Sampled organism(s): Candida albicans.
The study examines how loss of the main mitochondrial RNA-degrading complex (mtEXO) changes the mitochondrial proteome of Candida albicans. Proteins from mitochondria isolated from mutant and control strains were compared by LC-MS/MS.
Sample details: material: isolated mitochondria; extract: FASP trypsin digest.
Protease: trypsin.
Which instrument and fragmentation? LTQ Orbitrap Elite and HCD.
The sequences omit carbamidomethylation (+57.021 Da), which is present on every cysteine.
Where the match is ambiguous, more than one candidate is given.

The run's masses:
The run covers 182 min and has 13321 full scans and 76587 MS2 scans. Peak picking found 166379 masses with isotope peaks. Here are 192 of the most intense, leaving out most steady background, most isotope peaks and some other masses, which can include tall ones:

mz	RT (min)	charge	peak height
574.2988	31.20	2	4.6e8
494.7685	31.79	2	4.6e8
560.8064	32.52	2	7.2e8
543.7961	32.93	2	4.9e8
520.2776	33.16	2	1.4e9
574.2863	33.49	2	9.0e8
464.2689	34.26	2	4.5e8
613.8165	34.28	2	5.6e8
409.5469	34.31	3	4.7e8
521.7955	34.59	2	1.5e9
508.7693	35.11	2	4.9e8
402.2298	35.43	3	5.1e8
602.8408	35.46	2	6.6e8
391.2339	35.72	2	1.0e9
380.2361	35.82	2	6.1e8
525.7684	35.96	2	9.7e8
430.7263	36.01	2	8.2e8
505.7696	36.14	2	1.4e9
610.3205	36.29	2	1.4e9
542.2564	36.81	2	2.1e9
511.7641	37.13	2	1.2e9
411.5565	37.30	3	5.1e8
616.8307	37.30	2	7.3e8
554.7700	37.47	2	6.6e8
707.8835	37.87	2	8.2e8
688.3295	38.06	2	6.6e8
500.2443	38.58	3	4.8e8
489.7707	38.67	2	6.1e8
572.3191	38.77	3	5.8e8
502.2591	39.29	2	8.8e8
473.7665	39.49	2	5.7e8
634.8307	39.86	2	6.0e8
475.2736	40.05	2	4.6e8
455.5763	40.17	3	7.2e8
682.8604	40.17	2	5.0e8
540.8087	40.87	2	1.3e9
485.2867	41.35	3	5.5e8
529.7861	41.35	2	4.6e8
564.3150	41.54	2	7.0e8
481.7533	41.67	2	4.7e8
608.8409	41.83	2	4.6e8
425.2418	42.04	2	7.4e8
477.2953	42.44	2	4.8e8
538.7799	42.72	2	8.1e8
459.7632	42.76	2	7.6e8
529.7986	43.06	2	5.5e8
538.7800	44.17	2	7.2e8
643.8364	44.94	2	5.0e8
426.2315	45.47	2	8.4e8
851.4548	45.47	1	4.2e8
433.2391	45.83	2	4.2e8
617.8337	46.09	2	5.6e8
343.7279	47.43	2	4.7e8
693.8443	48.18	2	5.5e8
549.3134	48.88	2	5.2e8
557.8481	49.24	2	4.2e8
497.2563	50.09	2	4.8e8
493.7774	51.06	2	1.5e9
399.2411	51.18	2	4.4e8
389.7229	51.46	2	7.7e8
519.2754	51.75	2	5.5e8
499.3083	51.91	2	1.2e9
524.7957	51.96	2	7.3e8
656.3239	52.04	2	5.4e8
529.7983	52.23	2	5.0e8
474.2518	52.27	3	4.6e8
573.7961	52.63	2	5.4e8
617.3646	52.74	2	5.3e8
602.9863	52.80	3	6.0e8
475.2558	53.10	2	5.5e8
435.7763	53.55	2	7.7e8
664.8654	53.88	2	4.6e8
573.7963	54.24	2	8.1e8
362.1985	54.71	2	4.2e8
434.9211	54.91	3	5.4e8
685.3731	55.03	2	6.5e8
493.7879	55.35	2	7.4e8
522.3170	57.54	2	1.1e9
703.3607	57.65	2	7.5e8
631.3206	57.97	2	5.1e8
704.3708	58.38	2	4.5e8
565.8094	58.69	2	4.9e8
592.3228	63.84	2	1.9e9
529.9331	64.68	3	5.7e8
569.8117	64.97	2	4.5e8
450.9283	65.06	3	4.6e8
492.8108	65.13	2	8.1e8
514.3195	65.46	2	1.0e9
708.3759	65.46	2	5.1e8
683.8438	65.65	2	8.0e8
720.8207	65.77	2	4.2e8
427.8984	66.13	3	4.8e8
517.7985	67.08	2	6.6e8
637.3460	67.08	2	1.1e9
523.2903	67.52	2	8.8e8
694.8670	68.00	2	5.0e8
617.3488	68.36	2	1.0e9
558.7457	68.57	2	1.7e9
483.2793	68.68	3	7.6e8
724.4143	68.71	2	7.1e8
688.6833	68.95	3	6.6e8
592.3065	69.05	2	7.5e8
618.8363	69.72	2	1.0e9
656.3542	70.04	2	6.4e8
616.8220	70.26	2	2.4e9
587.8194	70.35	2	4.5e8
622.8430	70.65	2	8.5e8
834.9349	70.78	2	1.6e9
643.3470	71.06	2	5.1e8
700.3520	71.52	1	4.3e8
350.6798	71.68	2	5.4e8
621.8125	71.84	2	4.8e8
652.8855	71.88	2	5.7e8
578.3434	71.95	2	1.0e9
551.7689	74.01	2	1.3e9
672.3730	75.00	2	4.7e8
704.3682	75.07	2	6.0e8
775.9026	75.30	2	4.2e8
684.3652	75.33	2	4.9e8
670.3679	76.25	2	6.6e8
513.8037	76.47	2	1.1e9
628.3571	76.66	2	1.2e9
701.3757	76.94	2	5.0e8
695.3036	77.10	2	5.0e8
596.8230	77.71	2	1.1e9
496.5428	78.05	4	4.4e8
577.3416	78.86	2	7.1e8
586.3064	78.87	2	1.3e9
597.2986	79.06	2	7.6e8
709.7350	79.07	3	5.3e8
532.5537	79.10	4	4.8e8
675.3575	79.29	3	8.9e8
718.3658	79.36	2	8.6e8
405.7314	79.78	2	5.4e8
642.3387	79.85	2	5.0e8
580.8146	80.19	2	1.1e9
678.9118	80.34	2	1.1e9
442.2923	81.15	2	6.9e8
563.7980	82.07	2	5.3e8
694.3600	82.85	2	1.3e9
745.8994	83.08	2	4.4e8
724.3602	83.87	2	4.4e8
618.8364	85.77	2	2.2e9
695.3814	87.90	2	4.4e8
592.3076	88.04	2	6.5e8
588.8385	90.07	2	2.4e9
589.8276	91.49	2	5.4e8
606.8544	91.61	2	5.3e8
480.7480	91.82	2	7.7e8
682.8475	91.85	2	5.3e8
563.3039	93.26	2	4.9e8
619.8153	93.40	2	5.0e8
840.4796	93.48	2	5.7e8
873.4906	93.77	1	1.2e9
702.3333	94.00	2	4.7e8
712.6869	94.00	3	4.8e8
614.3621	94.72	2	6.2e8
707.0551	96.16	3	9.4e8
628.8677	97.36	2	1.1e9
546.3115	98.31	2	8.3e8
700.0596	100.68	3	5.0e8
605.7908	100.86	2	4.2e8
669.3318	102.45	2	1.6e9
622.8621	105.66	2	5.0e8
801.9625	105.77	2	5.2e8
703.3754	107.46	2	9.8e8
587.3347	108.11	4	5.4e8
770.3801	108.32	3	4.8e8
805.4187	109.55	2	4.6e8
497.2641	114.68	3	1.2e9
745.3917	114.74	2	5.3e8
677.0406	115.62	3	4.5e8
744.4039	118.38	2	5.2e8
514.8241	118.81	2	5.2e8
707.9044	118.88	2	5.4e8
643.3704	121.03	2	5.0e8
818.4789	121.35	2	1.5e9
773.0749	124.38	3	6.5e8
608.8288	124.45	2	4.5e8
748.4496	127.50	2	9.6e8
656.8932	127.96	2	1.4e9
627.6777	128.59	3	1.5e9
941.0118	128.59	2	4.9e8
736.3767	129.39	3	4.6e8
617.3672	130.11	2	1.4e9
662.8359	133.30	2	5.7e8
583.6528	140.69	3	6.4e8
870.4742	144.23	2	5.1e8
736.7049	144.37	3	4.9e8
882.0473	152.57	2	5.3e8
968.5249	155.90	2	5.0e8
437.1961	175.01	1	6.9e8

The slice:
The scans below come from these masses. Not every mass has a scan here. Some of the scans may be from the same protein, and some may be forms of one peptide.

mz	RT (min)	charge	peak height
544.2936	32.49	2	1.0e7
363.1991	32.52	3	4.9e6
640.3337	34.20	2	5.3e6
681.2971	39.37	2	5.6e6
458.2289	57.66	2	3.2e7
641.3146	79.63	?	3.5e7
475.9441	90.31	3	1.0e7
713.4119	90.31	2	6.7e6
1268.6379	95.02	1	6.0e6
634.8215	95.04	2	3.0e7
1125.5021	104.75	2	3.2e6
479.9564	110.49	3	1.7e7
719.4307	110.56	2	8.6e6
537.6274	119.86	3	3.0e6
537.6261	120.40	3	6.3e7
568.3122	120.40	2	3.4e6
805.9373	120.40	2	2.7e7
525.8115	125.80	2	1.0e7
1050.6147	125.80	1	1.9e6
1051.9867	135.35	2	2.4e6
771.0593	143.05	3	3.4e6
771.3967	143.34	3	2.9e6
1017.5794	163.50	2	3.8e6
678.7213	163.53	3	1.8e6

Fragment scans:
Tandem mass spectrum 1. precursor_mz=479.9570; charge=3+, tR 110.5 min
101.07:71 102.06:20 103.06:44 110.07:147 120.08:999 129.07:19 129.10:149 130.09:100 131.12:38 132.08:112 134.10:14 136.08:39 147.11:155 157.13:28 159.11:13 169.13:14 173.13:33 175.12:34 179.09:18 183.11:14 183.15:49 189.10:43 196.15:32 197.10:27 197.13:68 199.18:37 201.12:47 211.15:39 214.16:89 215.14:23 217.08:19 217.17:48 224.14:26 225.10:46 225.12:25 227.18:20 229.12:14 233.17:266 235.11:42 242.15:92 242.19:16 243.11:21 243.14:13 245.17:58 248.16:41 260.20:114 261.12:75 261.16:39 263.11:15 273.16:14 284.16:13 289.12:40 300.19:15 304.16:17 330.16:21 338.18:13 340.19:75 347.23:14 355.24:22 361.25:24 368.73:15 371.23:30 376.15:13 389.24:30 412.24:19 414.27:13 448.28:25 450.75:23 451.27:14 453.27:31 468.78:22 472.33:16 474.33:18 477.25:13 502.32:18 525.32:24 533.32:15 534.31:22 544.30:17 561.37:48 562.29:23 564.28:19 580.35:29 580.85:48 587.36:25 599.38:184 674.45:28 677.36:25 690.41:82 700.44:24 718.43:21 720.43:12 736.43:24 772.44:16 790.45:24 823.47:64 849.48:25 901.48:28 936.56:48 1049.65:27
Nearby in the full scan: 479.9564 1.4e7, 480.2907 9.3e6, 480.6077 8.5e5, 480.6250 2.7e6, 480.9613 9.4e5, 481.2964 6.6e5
Candidates, best first:
  FLQLLSHPIELK (confident)
Source protein: Squalene synthase ERG9 (ERG9, A0A1D8PI71)
Annotation: 147.11 [y1], 260.20 [y2], 389.24 [y3], 502.32 [y4], 599.38 [y5], 300.19 [y5 2+], 736.43 [y6], 368.73 [y6 2+], 823.47 [y7], 412.24 [y7 2+], 936.56 [y8], 468.78 [y8 2+], 1049.65 [y9], 525.32 [y9 2+], 261.16 [b2], 129.10 [y1-H2O], 130.09 [y1-NH3], 242.19 [y2-H2O], 371.23 [y3-H2O], 718.43 [y6-H2O], 580.35 [y10-H2O 2+], 580.85 [y10-NH3 2+], 233.17 [a2], 173.13 [LS-CO internal], 183.11 [LS-H2O internal], 183.15 [PI-CO internal], 197.10 [SH-CO internal], 199.18 [LL-CO internal], 201.12 [LS internal], 211.15 [PI internal], 214.16 [LQ-CO internal], 215.14 [IE-CO internal], 225.10 [SH internal], 225.12 [IE-H2O internal], 227.18 [LL internal], 242.15 [LQ internal], 243.14 [IE internal], 338.18 [LSH internal], 340.19 [PIE internal], 355.24 [LQL internal], 451.27 [LLSH internal], 453.27 [PIEL internal], 477.25 [HPIE internal], 101.07 [imm(Q)], 102.06 [imm(E)], 110.07 [imm(H)], 120.08 [imm(F)]

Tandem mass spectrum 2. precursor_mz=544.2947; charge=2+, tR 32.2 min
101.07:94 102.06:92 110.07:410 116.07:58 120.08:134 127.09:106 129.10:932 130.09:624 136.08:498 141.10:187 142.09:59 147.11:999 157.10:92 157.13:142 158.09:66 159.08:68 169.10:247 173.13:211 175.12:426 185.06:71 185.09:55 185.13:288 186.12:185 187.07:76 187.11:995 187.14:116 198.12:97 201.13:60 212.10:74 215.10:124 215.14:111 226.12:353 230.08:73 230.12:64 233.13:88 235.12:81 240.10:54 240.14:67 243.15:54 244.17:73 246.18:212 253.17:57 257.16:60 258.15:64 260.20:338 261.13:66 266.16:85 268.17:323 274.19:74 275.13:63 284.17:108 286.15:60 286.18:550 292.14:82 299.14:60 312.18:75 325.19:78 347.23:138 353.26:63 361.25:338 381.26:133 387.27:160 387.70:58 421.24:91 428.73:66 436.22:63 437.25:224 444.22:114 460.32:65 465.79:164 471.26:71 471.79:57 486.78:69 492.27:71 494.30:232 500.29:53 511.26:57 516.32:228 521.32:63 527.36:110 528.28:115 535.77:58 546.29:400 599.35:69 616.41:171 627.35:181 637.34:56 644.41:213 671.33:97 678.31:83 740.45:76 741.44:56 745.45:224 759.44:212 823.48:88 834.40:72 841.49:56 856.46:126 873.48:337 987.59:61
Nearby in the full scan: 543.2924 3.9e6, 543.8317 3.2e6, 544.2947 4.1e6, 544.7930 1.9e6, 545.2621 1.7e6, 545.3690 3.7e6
Candidates, best first:
  DVNDKELVR (confident)
Source protein: Squalene synthase ERG9 (ERG9, A0A1D8PI71)
Annotation: 175.12 [y1], 274.19 [y2], 387.27 [y3], 516.32 [y4], 644.41 [y5], 759.44 [y6], 873.48 [y7], 437.25 [y7 2+], 486.78 [y8 2+], 215.10 [b2], 158.09 [y1-NH3], 257.16 [y2-NH3], 856.46 [y7-NH3], 428.73 [y7-NH3 2+], 187.11 [a2], 102.06 [imm(E)]

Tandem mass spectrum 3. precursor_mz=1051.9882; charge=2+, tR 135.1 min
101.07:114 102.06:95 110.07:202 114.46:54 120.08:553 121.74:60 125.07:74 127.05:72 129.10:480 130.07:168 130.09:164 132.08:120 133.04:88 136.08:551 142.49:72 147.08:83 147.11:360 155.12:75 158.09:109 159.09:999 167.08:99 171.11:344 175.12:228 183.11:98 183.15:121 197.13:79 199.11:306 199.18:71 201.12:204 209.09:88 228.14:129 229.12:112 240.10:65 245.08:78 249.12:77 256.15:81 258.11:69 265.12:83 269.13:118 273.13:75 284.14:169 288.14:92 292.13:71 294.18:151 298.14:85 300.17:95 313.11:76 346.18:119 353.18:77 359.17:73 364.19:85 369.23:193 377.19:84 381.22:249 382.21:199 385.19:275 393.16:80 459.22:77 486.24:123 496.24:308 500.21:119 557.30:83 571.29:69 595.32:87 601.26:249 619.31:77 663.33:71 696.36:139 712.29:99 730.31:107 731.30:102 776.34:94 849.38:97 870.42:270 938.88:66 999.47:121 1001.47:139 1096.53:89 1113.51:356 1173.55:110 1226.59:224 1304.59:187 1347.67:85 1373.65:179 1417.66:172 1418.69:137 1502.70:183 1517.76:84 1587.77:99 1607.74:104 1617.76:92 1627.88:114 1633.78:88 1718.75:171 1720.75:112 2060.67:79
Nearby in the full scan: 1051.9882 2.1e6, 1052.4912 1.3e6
Candidates, best first:
  TPWTDEFLNESSSIDSFK (confident)
Source protein: Peroxisome biogenesis protein (CAALFM_C200190CA, Q5ACV4)
Annotation: 147.11 [y1], 294.18 [y2], 381.22 [y3], 496.24 [y4], 696.36 [y6], 870.42 [y8], 999.47 [y9], 1113.51 [y10], 1226.59 [y11], 1373.65 [y12], 1502.70 [y13], 1718.75 [y15], 1001.47 [y17 2+], 199.11 [b2], 385.19 [b3], 486.24 [b4], 601.26 [b5], 730.31 [b6], 1607.74 [b14], 129.10 [y1-H2O], 130.09 [y1-NH3], 364.19 [y3-NH3], 712.29 [b6-H2O], 171.11 [a2], 183.11 [SI-H2O internal], 201.12 [SI internal], 228.14 [LN internal], 229.12 [ID internal], 245.08 [DE internal], 256.15 [PW-CO internal], 284.14 [PW internal], 288.14 [WT internal], 500.21 [PWTD internal], 102.06 [imm(E)], 120.08 [imm(F)], 159.09 [imm(W)]

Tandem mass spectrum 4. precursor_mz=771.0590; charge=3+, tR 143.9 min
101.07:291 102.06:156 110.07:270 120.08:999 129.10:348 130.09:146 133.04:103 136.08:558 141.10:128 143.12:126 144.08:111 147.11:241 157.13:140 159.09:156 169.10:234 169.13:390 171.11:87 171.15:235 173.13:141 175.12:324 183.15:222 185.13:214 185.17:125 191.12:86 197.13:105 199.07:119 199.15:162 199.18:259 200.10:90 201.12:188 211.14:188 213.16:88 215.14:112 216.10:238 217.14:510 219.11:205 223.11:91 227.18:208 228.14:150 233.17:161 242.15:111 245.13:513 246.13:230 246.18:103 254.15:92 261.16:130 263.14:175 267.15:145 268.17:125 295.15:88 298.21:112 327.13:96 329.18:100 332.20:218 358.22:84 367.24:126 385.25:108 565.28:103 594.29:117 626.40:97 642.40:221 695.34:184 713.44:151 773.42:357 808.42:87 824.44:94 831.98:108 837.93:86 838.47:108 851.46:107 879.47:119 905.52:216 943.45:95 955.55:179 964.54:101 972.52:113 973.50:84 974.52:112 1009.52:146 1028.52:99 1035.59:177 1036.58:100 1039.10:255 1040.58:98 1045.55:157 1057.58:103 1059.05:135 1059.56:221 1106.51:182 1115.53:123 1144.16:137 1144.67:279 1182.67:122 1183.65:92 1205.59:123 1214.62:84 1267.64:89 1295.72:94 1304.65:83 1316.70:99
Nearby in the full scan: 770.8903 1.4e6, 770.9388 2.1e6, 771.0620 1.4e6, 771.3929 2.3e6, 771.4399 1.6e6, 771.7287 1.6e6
Candidates, best first:
  EANLHPTLDDVVQALTSTCVK (fairly confident)
Source protein: Peroxisome biogenesis protein (CAALFM_C200190CA, Q5ACV4)
Annotation: 147.11 [y1], 246.18 [y2], 594.29 [y5], 695.34 [y6], 808.42 [y7], 879.47 [y8], 565.28 [b5], 1106.51 [b10], 1205.59 [b11], 1304.65 [b12], 129.10 [y1-H2O], 130.09 [y1-NH3], 102.06 [a1], 101.07 [imm(Q)], 110.07 [imm(H)], 133.04 [imm(C(cam))]

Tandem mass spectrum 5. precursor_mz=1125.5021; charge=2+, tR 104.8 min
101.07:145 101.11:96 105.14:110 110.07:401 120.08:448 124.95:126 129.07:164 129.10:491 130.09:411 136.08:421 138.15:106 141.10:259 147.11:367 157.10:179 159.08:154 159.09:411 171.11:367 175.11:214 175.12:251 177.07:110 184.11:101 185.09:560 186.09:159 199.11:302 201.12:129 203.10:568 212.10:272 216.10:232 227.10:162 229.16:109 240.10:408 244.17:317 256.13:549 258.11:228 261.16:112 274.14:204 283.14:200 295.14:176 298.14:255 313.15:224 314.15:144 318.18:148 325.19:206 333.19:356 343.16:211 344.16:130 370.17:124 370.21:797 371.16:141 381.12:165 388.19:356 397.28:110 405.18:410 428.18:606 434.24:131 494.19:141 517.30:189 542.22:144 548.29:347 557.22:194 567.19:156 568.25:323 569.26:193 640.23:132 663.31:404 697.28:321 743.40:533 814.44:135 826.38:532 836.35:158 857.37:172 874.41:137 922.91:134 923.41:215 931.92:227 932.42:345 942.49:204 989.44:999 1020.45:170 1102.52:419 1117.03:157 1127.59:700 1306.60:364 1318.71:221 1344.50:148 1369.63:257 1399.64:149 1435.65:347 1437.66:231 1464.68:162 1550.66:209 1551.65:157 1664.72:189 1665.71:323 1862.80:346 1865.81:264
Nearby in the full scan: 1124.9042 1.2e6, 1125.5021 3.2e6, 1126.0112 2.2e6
Candidates, best first:
  TTANPTNDEGFIYYDNTWK (fairly confident)
Source protein: Peroxisome biogenesis protein (CAALFM_C200190CA, Q5ACV4)
Annotation: 147.11 [y1], 333.19 [y2], 434.24 [y3], 548.29 [y4], 663.31 [y5], 826.38 [y6], 989.44 [y7], 1102.52 [y8], 1306.60 [y10], 1435.65 [y11], 1550.66 [y12], 1664.72 [y13], 1862.80 [y15], 931.92 [y15 2+], 203.10 [b2], 274.14 [b3], 388.19 [b4], 129.10 [y1-H2O], 130.09 [y1-NH3], 922.91 [y15-H2O 2+], 923.41 [y15-NH3 2+], 185.09 [b2-H2O], 256.13 [b3-H2O], 370.17 [b4-H2O], 371.16 [b4-NH3], 569.26 [b6-NH3], 175.11 [a2], 283.14 [ANP internal], 295.14 [NPT-H2O internal], 313.15 [NPT internal], 318.18 [GFI internal], 428.18 [PTND internal], 557.22 [PTNDE internal], 101.11 [imm(K)], 120.08 [imm(F)], 136.08 [imm(Y)], 159.09 [imm(W)], 932.42 [y15 2+ 13C], 1665.71 [y13 13C]

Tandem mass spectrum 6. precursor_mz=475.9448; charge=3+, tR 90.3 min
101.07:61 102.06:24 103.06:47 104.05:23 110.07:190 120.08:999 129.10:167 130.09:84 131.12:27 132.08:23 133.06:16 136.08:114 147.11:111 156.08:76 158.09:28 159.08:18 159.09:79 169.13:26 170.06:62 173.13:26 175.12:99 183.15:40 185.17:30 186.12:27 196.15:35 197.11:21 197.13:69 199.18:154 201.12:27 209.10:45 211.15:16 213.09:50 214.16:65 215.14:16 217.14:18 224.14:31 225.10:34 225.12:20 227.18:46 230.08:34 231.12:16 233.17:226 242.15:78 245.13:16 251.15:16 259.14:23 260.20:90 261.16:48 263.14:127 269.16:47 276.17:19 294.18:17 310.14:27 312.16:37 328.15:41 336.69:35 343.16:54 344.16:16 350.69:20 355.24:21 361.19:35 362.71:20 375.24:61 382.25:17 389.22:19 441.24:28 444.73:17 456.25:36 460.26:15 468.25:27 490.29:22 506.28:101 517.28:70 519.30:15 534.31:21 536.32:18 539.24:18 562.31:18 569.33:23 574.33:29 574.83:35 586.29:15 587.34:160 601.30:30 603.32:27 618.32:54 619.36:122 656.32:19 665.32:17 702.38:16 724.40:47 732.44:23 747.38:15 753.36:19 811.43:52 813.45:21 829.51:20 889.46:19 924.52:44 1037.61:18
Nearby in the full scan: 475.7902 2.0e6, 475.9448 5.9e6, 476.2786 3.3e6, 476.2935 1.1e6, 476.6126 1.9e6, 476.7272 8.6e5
Candidates, best first:
  FLQLLSHPTELK (confident)
Source protein: a variant or close relative of Squalene synthase ERG9 (ERG9, A0A1D8PI71)
Annotation: 147.11 [y1], 260.20 [y2], 490.29 [y4], 587.34 [y5], 724.40 [y6], 362.71 [y6 2+], 811.43 [y7], 924.52 [y8], 1037.61 [y9], 261.16 [b2], 389.22 [b3], 519.30 [b9 2+], 129.10 [y1-H2O], 130.09 [y1-NH3], 569.33 [y5-H2O], 574.33 [y10-H2O 2+], 574.83 [y10-NH3 2+], 460.26 [b8-NH3 2+], 233.17 [a2], 173.13 [LS-CO internal], 197.11 [SH-CO internal], 199.18 [LL-CO internal], 201.12 [LS internal], 214.16 [LQ-CO internal], 225.10 [SH internal], 227.18 [LL internal], 242.15 [LQ internal], 310.14 [PTE-H2O internal], 328.15 [PTE internal], 355.24 [LQL internal], 441.24 [PTEL internal], 101.07 [imm(Q)], 102.06 [imm(E)], 110.07 [imm(H)], 120.08 [imm(F)]

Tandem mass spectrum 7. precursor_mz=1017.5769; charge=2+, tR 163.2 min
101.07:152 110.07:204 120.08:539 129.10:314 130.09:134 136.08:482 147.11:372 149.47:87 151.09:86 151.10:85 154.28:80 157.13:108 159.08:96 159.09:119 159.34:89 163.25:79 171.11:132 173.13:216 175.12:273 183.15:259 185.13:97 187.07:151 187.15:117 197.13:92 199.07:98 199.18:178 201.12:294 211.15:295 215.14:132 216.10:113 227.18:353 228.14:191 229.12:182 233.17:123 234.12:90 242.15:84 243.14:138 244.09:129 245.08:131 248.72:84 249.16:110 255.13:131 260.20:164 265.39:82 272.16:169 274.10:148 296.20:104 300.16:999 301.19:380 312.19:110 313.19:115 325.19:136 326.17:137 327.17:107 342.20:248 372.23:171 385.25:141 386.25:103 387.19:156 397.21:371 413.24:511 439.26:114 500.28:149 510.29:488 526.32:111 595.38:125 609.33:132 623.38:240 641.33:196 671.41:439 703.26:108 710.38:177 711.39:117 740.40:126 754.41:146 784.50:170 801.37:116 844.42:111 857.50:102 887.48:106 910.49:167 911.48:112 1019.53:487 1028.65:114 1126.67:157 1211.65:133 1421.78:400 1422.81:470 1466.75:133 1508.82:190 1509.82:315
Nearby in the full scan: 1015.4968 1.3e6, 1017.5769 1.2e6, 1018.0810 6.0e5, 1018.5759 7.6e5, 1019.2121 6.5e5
Candidates, best first:
  ADILLSPITSLSLTAYDIK (confident)
Source protein: Peroxisome biogenesis protein (CAALFM_C200190CA, Q5ACV4)
Annotation: 147.11 [y1], 260.20 [y2], 609.33 [y5], 710.38 [y6], 910.49 [y8], 1211.65 [y11], 1421.78 [y13], 711.39 [y13 2+], 1508.82 [y14], 187.07 [b2], 300.16 [b3], 413.24 [b4], 526.32 [b5], 129.10 [y1-H2O], 130.09 [y1-NH3], 159.08 [a2], 272.16 [a3], 312.19 [PIT internal], 342.20 [DIL internal], 136.08 [imm(Y)], 1509.82 [y14 13C]

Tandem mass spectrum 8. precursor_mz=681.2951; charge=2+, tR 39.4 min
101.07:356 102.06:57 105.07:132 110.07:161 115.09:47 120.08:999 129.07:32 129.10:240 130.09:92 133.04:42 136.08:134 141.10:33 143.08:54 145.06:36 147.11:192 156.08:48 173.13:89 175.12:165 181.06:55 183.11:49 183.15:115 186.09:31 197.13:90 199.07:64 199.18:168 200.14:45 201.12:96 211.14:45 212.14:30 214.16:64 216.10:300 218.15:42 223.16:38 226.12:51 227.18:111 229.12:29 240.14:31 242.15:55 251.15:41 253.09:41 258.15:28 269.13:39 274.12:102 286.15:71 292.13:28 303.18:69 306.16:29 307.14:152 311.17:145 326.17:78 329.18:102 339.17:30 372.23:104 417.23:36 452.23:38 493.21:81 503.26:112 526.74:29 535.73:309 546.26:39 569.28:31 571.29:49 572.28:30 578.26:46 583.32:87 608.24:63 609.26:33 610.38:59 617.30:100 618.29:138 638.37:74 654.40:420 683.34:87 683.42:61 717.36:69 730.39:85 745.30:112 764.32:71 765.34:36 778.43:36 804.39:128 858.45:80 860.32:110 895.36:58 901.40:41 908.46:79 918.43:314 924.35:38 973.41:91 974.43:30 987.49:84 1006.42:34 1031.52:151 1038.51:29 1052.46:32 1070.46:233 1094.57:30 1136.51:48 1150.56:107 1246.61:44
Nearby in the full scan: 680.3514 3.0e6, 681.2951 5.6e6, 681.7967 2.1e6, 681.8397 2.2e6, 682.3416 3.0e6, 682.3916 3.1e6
Candidates, best first:
  GSFPLDHDGECK (confident)
Source protein: Cytochrome c oxidase assembly protein COX19 (COX19, Q5AL10)
Annotation: 147.11 [y1], 307.14 [y2], 493.21 [y4], 608.24 [y5], 745.30 [y6], 860.32 [y7], 973.41 [y8], 1070.46 [y9], 535.73 [y9 2+], 145.06 [b2], 292.13 [b3], 129.10 [y1-H2O], 130.09 [y1-NH3], 1052.46 [y9-H2O], 274.12 [b3-H2O], 326.17 [PLD internal], 578.26 [PLDHD internal], 102.06 [imm(E)], 110.07 [imm(H)], 120.08 [imm(F)], 133.04 [imm(C(cam))]
Apparently also in the isolation window: ISQINSVDAEQR [z=2] - 175.12 [y1], 201.12 [b2], 303.18 [y2], 329.18 [b3], 618.29 [y5], 804.39 [y7], 918.43 [y8], 1031.52 [y9], 1246.61 [y11]

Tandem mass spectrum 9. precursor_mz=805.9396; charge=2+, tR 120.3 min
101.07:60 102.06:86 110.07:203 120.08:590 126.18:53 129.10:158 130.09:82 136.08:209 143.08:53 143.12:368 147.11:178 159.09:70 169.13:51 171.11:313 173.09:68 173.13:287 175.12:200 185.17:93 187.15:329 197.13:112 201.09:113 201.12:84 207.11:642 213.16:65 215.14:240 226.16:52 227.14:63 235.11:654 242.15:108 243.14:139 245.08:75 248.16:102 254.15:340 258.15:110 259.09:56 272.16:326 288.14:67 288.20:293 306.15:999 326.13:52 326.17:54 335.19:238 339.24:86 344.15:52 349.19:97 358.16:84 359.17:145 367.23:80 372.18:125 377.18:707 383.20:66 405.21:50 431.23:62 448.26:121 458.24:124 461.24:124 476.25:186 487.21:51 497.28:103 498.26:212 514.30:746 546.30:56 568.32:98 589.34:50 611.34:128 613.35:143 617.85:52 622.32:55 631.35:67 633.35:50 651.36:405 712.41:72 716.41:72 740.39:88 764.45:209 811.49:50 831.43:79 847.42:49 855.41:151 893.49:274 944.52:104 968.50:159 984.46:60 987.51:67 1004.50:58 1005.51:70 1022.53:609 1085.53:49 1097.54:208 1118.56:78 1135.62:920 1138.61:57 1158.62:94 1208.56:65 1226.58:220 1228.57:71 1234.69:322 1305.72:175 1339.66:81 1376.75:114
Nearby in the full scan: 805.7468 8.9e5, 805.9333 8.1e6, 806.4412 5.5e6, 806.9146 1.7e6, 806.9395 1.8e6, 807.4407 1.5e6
Candidates, best first:
  SFAAVIEELHPELR (fairly confident)
Source protein: Squalene synthase ERG9 (ERG9, A0A1D8PI71)
Annotation: 175.12 [y1], 288.20 [y2], 514.30 [y4], 651.36 [y5], 764.45 [y6], 893.49 [y7], 1022.53 [y8], 1135.62 [y9], 568.32 [y9 2+], 1234.69 [y10], 617.85 [y10 2+], 1305.72 [y11], 1376.75 [y12], 235.11 [b2], 306.15 [b3], 377.18 [b4], 476.25 [b5], 589.34 [b6], 847.42 [b8], 497.28 [y4-NH3], 633.35 [y5-H2O], 1005.51 [y8-NH3], 288.14 [b3-H2O], 359.17 [b4-H2O], 458.24 [b5-H2O], 207.11 [a2], 349.19 [a4], 448.26 [a5], 143.08 [AA internal], 143.12 [AV-CO internal], 171.11 [AV internal], 185.17 [VI-CO internal], 213.16 [VI internal], 215.14 [IE-CO internal], 242.15 [AAV internal], 243.14 [IE internal], 259.09 [EE internal], 372.18 [IEE internal], 102.06 [imm(E)], 110.07 [imm(H)], 120.08 [imm(F)]

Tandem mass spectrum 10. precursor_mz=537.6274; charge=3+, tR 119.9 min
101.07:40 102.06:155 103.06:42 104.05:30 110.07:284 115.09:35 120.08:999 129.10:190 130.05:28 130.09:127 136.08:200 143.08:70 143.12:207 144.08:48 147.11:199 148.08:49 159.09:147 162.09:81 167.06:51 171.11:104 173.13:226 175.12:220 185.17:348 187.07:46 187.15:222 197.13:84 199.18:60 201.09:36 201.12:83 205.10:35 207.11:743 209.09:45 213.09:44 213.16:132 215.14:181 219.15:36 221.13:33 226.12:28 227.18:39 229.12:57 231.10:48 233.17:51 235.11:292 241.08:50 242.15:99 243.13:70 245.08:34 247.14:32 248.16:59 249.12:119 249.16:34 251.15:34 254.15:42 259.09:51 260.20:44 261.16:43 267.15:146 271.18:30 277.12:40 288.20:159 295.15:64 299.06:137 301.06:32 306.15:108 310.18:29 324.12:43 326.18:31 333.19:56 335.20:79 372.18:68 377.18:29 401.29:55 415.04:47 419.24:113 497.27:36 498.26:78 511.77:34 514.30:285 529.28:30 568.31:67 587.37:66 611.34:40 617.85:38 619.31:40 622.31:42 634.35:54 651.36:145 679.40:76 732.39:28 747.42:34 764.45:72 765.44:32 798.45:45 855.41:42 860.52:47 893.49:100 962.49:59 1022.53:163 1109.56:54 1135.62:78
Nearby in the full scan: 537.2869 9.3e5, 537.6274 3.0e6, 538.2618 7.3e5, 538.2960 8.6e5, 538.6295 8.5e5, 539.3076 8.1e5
Same neutral mass as scan 9, at another charge and at about the same time. Recurring here: that scan's y4, y5, y6, y7, y8, y9, y9 2+ and y10 2+.
Candidates, best first:
  SFAAVIEELHPELR (confident)
Source protein: Squalene synthase ERG9 (ERG9, A0A1D8PI71)
Annotation: 175.12 [y1], 288.20 [y2], 514.30 [y4], 651.36 [y5], 764.45 [y6], 893.49 [y7], 1022.53 [y8], 511.77 [y8 2+], 1135.62 [y9], 568.31 [y9 2+], 617.85 [y10 2+], 235.11 [b2], 306.15 [b3], 377.18 [b4], 271.18 [y2-NH3], 497.27 [y4-NH3], 747.42 [y6-NH3], 207.11 [a2], 242.15 [AAV internal], 372.18 [IEE internal], 102.06 [imm(E)], 110.07 [imm(H)], 120.08 [imm(F)]

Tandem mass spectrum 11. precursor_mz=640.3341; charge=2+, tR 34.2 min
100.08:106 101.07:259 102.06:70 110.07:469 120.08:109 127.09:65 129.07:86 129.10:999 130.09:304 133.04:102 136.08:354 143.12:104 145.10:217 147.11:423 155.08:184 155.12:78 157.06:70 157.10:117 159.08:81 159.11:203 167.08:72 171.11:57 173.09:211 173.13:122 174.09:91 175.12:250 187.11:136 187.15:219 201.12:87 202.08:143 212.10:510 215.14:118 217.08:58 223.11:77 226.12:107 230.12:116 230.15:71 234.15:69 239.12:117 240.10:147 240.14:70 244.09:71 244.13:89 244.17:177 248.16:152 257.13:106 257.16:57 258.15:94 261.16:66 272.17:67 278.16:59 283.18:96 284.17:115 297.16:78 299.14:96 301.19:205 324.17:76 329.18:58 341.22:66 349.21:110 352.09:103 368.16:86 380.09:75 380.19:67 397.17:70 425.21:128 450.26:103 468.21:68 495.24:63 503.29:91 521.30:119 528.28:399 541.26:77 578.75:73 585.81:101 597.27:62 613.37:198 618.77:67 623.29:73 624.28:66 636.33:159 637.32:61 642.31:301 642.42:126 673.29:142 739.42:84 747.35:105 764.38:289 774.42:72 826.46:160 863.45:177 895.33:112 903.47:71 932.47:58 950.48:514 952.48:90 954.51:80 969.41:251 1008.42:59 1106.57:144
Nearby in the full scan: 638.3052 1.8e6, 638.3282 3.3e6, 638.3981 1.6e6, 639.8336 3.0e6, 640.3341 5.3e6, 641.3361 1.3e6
Candidates, best first:
  ATGVSVQDATTTK at M+1 (confident)
Source protein: Peroxisome biogenesis protein (CAALFM_C200190CA, Q5ACV4)
Annotation: 147.11 [y1], 248.16 [y2], 349.21 [y3], 450.26 [y4], 521.30 [y5], 636.33 [y6], 764.38 [y7], 863.45 [y8], 950.48 [y9], 1106.57 [y11], 173.09 [b2], 230.12 [b3], 329.18 [b4], 129.10 [y1-H2O], 130.09 [y1-NH3], 230.15 [y2-H2O], 747.35 [y7-NH3], 932.47 [y9-H2O], 155.08 [b2-H2O], 212.10 [b3-H2O], 145.10 [a2], 301.19 [a4], 226.12 [GVS-H2O internal], 240.14 [TGV-H2O internal], 244.13 [GVS internal], 258.15 [TGV internal], 101.07 [imm(Q)]

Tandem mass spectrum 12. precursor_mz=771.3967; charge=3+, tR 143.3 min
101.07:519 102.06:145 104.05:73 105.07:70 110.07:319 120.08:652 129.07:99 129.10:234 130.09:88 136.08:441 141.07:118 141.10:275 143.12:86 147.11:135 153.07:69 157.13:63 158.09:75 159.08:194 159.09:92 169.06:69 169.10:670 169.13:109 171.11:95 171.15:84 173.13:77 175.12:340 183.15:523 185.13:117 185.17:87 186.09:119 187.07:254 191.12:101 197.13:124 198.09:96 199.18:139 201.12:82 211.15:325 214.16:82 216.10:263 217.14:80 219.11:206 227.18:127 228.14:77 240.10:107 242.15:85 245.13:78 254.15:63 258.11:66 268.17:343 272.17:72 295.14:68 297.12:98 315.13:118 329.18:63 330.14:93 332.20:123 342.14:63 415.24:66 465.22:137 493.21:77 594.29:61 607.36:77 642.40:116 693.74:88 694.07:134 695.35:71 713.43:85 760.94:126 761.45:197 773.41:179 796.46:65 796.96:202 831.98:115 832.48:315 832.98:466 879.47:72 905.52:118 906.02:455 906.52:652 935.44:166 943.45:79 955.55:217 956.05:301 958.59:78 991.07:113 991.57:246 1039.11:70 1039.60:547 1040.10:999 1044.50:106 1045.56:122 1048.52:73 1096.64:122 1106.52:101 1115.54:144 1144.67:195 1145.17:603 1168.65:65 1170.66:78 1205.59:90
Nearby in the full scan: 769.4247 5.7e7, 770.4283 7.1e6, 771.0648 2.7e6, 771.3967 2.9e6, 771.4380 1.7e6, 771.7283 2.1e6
Candidates, best first:
  EANLHPTLDDVVQALTSTCVK at M+1 (leaning)
Source protein: Peroxisome biogenesis protein (CAALFM_C200190CA, Q5ACV4), if the peptide is right
Annotation: 147.11 [y1], 594.29 [y5], 695.35 [y6], 879.47 [y8], 315.13 [b3], 1106.52 [b10], 1205.59 [b11], 129.10 [y1-H2O], 130.09 [y1-NH3], 245.13 [y4-H2O 2+], 297.12 [b3-H2O], 102.06 [a1], 101.07 [imm(Q)], 110.07 [imm(H)]

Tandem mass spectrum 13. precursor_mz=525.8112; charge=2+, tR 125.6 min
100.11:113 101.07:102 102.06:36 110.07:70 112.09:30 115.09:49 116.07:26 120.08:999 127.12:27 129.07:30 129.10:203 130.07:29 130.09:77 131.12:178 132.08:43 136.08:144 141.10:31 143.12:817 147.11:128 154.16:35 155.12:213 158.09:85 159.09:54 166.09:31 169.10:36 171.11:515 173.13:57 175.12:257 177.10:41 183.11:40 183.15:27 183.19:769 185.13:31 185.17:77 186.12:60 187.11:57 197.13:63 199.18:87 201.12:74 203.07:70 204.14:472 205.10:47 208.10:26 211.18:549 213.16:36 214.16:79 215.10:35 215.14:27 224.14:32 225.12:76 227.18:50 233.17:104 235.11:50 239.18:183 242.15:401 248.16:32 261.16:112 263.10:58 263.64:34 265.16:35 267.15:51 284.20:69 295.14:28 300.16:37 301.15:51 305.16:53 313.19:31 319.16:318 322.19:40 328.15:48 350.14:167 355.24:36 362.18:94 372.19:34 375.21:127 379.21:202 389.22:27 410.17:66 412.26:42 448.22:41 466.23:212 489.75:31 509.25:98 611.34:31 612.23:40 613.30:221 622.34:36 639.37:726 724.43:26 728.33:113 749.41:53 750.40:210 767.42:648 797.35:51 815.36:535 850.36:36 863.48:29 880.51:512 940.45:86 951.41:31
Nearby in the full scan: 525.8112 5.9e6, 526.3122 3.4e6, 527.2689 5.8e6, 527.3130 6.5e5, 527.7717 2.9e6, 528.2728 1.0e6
Candidates, best first:
  AVIQLFGFR (confident)
Source protein: Squalene synthase ERG9 (ERG9, A0A1D8PI71)
Annotation: 175.12 [y1], 322.19 [y2], 379.21 [y3], 263.64 [y4 2+], 639.37 [y5], 767.42 [y6], 880.51 [y7], 171.11 [b2], 284.20 [b3], 412.26 [b4], 158.09 [y1-NH3], 305.16 [y2-NH3], 362.18 [y3-NH3], 509.25 [y4-NH3], 622.34 [y5-NH3], 750.40 [y6-NH3], 863.48 [y7-NH3], 143.12 [a2], 177.10 [FG-CO internal], 185.17 [VI-CO internal], 205.10 [FG internal], 213.16 [VI internal], 214.16 [IQ-CO internal], 233.17 [LF-CO internal], 242.15 [IQ internal], 261.16 [LF internal], 355.24 [IQL internal], 389.22 [QLF internal], 101.07 [imm(Q)], 112.09 [imm(R-NH3)], 120.08 [imm(F)]

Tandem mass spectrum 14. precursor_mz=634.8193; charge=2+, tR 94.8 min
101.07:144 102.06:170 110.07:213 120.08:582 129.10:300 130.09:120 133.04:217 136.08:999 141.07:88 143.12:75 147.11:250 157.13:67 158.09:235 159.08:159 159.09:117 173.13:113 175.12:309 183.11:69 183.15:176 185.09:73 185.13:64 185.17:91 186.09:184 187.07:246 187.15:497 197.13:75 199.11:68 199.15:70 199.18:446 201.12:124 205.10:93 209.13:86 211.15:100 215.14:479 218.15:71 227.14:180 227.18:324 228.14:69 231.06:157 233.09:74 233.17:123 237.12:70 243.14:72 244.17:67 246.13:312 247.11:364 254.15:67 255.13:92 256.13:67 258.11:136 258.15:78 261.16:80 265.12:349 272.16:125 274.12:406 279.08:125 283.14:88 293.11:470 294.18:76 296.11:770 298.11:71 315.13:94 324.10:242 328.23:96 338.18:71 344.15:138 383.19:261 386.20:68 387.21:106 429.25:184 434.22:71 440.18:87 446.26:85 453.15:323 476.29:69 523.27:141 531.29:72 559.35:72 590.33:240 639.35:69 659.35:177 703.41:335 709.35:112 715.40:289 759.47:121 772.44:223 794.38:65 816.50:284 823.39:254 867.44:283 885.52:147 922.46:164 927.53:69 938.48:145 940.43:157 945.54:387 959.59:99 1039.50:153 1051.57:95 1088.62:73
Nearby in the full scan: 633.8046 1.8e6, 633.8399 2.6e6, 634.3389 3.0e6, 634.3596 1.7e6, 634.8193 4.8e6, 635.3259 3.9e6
Candidates, best first:
  CYELLNLTSR (confident)
Source protein: Squalene synthase ERG9 (ERG9, A0A1D8PI71)
Annotation: 175.12 [y1], 476.29 [y4], 590.33 [y5], 703.41 [y6], 816.50 [y7], 945.54 [y8], 324.10 [b2], 453.15 [b3], 158.09 [y1-NH3], 927.53 [y8-H2O], 133.04 [a1], 296.11 [a2], 102.06 [imm(E)], 136.08 [imm(Y)]
Apparently also in the isolation window: TLIAPMTSIYR [z=2] - 215.14 [b2], 328.23 [b3], 338.18 [y2], 639.35 [y5], 867.44 [y7], 938.48 [y8], 1051.57 [y9]

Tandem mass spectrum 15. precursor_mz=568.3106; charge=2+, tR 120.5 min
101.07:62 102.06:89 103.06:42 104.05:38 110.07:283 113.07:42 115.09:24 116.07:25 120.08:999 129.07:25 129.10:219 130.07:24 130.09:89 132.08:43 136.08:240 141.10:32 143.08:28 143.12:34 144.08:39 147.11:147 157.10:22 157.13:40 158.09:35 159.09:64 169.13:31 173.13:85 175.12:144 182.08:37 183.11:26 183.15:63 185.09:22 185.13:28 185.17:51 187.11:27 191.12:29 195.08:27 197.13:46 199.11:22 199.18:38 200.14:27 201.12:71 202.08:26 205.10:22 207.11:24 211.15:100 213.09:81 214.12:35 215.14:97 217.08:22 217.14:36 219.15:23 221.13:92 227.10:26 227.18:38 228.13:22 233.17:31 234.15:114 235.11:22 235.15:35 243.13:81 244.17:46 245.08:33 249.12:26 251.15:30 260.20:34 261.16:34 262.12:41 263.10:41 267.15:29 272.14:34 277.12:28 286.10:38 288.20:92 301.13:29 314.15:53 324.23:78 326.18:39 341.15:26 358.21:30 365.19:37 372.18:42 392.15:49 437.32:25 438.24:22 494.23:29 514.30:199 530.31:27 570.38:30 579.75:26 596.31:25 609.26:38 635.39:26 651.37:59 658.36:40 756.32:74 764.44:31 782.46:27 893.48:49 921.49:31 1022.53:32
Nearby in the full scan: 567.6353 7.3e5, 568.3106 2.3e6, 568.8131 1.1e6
Against scan 10, the neutral mass is about 475.25 Da lighter. Recurring here: scan 10's y1, y2, y4, y5, y6, y7 and y8.
Candidates, best first:
  IEELHPELR (confident)
Source protein: Squalene synthase ERG9 (ERG9, A0A1D8PI71)
Annotation: 175.12 [y1], 288.20 [y2], 514.30 [y4], 651.37 [y5], 326.18 [y5 2+], 764.44 [y6], 893.48 [y7], 1022.53 [y8], 243.13 [b2], 372.18 [b3], 158.09 [y1-NH3], 438.24 [y7-H2O 2+], 215.14 [a2], 102.06 [imm(E)], 110.07 [imm(H)]

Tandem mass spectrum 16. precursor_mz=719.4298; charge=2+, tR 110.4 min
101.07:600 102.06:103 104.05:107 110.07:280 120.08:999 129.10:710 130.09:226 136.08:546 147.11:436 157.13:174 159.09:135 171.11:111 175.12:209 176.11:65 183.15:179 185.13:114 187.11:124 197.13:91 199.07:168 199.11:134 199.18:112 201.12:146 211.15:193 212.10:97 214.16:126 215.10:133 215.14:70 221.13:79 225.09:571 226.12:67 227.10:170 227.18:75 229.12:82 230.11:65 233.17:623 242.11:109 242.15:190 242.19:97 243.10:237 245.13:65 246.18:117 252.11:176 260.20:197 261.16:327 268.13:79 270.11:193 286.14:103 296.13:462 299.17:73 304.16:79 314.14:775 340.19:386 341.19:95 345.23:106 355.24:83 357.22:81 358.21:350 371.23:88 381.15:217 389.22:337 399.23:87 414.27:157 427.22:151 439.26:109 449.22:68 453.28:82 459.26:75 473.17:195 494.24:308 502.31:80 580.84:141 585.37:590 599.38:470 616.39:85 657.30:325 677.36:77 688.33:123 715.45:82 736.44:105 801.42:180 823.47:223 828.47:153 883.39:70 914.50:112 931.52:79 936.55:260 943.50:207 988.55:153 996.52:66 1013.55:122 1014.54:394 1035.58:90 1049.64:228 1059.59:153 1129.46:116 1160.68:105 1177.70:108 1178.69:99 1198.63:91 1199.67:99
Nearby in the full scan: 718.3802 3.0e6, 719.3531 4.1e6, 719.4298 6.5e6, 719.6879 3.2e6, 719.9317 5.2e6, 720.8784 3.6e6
Same neutral mass as scan 1, at another charge and at about the same time. Shared peaks include that scan's b2, y1, y2, y5, y6, y7, y8 and y9.
Candidates, best first:
  FLQLLSHPIELK (confident)
Source protein: Squalene synthase ERG9 (ERG9, A0A1D8PI71)
Annotation: 147.11 [y1], 260.20 [y2], 599.38 [y5], 736.44 [y6], 823.47 [y7], 936.55 [y8], 1049.64 [y9], 1177.70 [y10], 261.16 [b2], 389.22 [b3], 502.31 [b4], 129.10 [y1-H2O], 130.09 [y1-NH3], 242.19 [y2-H2O], 371.23 [y3-H2O], 1160.68 [y10-NH3], 580.84 [y10-NH3 2+], 233.17 [a2], 340.19 [PIE internal], 355.24 [LQL internal], 453.28 [PIEL internal], 101.07 [imm(Q)], 102.06 [imm(E)], 110.07 [imm(H)], 120.08 [imm(F)]
Apparently also in the isolation window: NHELYPEMDIILNDTPNK [z=3] - 252.11 [b2], 358.21 [y3], 381.15 [b3], 459.26 [y4], 494.24 [b4], 657.30 [b5], 688.33 [y6], 801.42 [y7], 914.50 [y8], 1129.46 [b9]

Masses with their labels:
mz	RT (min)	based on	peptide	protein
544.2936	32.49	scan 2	DVNDKELVR	ERG9
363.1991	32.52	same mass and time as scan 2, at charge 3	DVNDKELVR	ERG9
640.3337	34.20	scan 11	ATGVSVQDATTTK at M+1	Peroxisome biogenesis protein (Q5ACV4)
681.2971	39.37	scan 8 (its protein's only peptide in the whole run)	GSFPLDHDGECK	COX19 (rests on one peptide)
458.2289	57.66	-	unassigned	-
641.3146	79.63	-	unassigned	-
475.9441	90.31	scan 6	FLQLLSHPTELK	a variant or close relative of ERG9
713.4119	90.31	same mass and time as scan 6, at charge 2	FLQLLSHPTELK	a variant or close relative of ERG9
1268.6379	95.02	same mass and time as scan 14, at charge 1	CYELLNLTSR	ERG9
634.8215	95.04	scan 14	CYELLNLTSR	ERG9
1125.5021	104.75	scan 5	TTANPTNDEGFIYYDNTWK	Peroxisome biogenesis protein (Q5ACV4)
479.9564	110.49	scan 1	FLQLLSHPIELK	ERG9
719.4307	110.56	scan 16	FLQLLSHPIELK	ERG9
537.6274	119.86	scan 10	SFAAVIEELHPELR	ERG9
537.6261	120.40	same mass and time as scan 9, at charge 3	SFAAVIEELHPELR	ERG9
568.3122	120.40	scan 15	IEELHPELR	ERG9
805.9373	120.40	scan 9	SFAAVIEELHPELR	ERG9
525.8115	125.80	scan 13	AVIQLFGFR	ERG9
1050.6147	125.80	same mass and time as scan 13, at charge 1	AVIQLFGFR	ERG9
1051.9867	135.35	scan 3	TPWTDEFLNESSSIDSFK	Peroxisome biogenesis protein (Q5ACV4)
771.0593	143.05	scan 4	EANLHPTLDDVVQALTSTCVK	Peroxisome biogenesis protein (Q5ACV4)
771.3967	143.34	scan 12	EANLHPTLDDVVQALTSTCVK at M+1 (uncertain)	Peroxisome biogenesis protein (Q5ACV4), if the peptide is right
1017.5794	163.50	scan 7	ADILLSPITSLSLTAYDIK	Peroxisome biogenesis protein (Q5ACV4)
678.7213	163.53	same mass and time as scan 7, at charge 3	ADILLSPITSLSLTAYDIK	Peroxisome biogenesis protein (Q5ACV4)

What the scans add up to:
- Scans 1, 2, 6, 9, 10, 13, 14, 15 and 16: 7 peptides of Squalene synthase ERG9 (ERG9, A0A1D8PI71) or of its close relatives.
- Scans 3, 4, 5, 7 and 11: 5 peptides of Peroxisome biogenesis protein (CAALFM_C200190CA, Q5ACV4). These scans cover residues 139-178, 302-319, 366-384 and 425-437 of its 462 residues. Scan 12 may belong here too.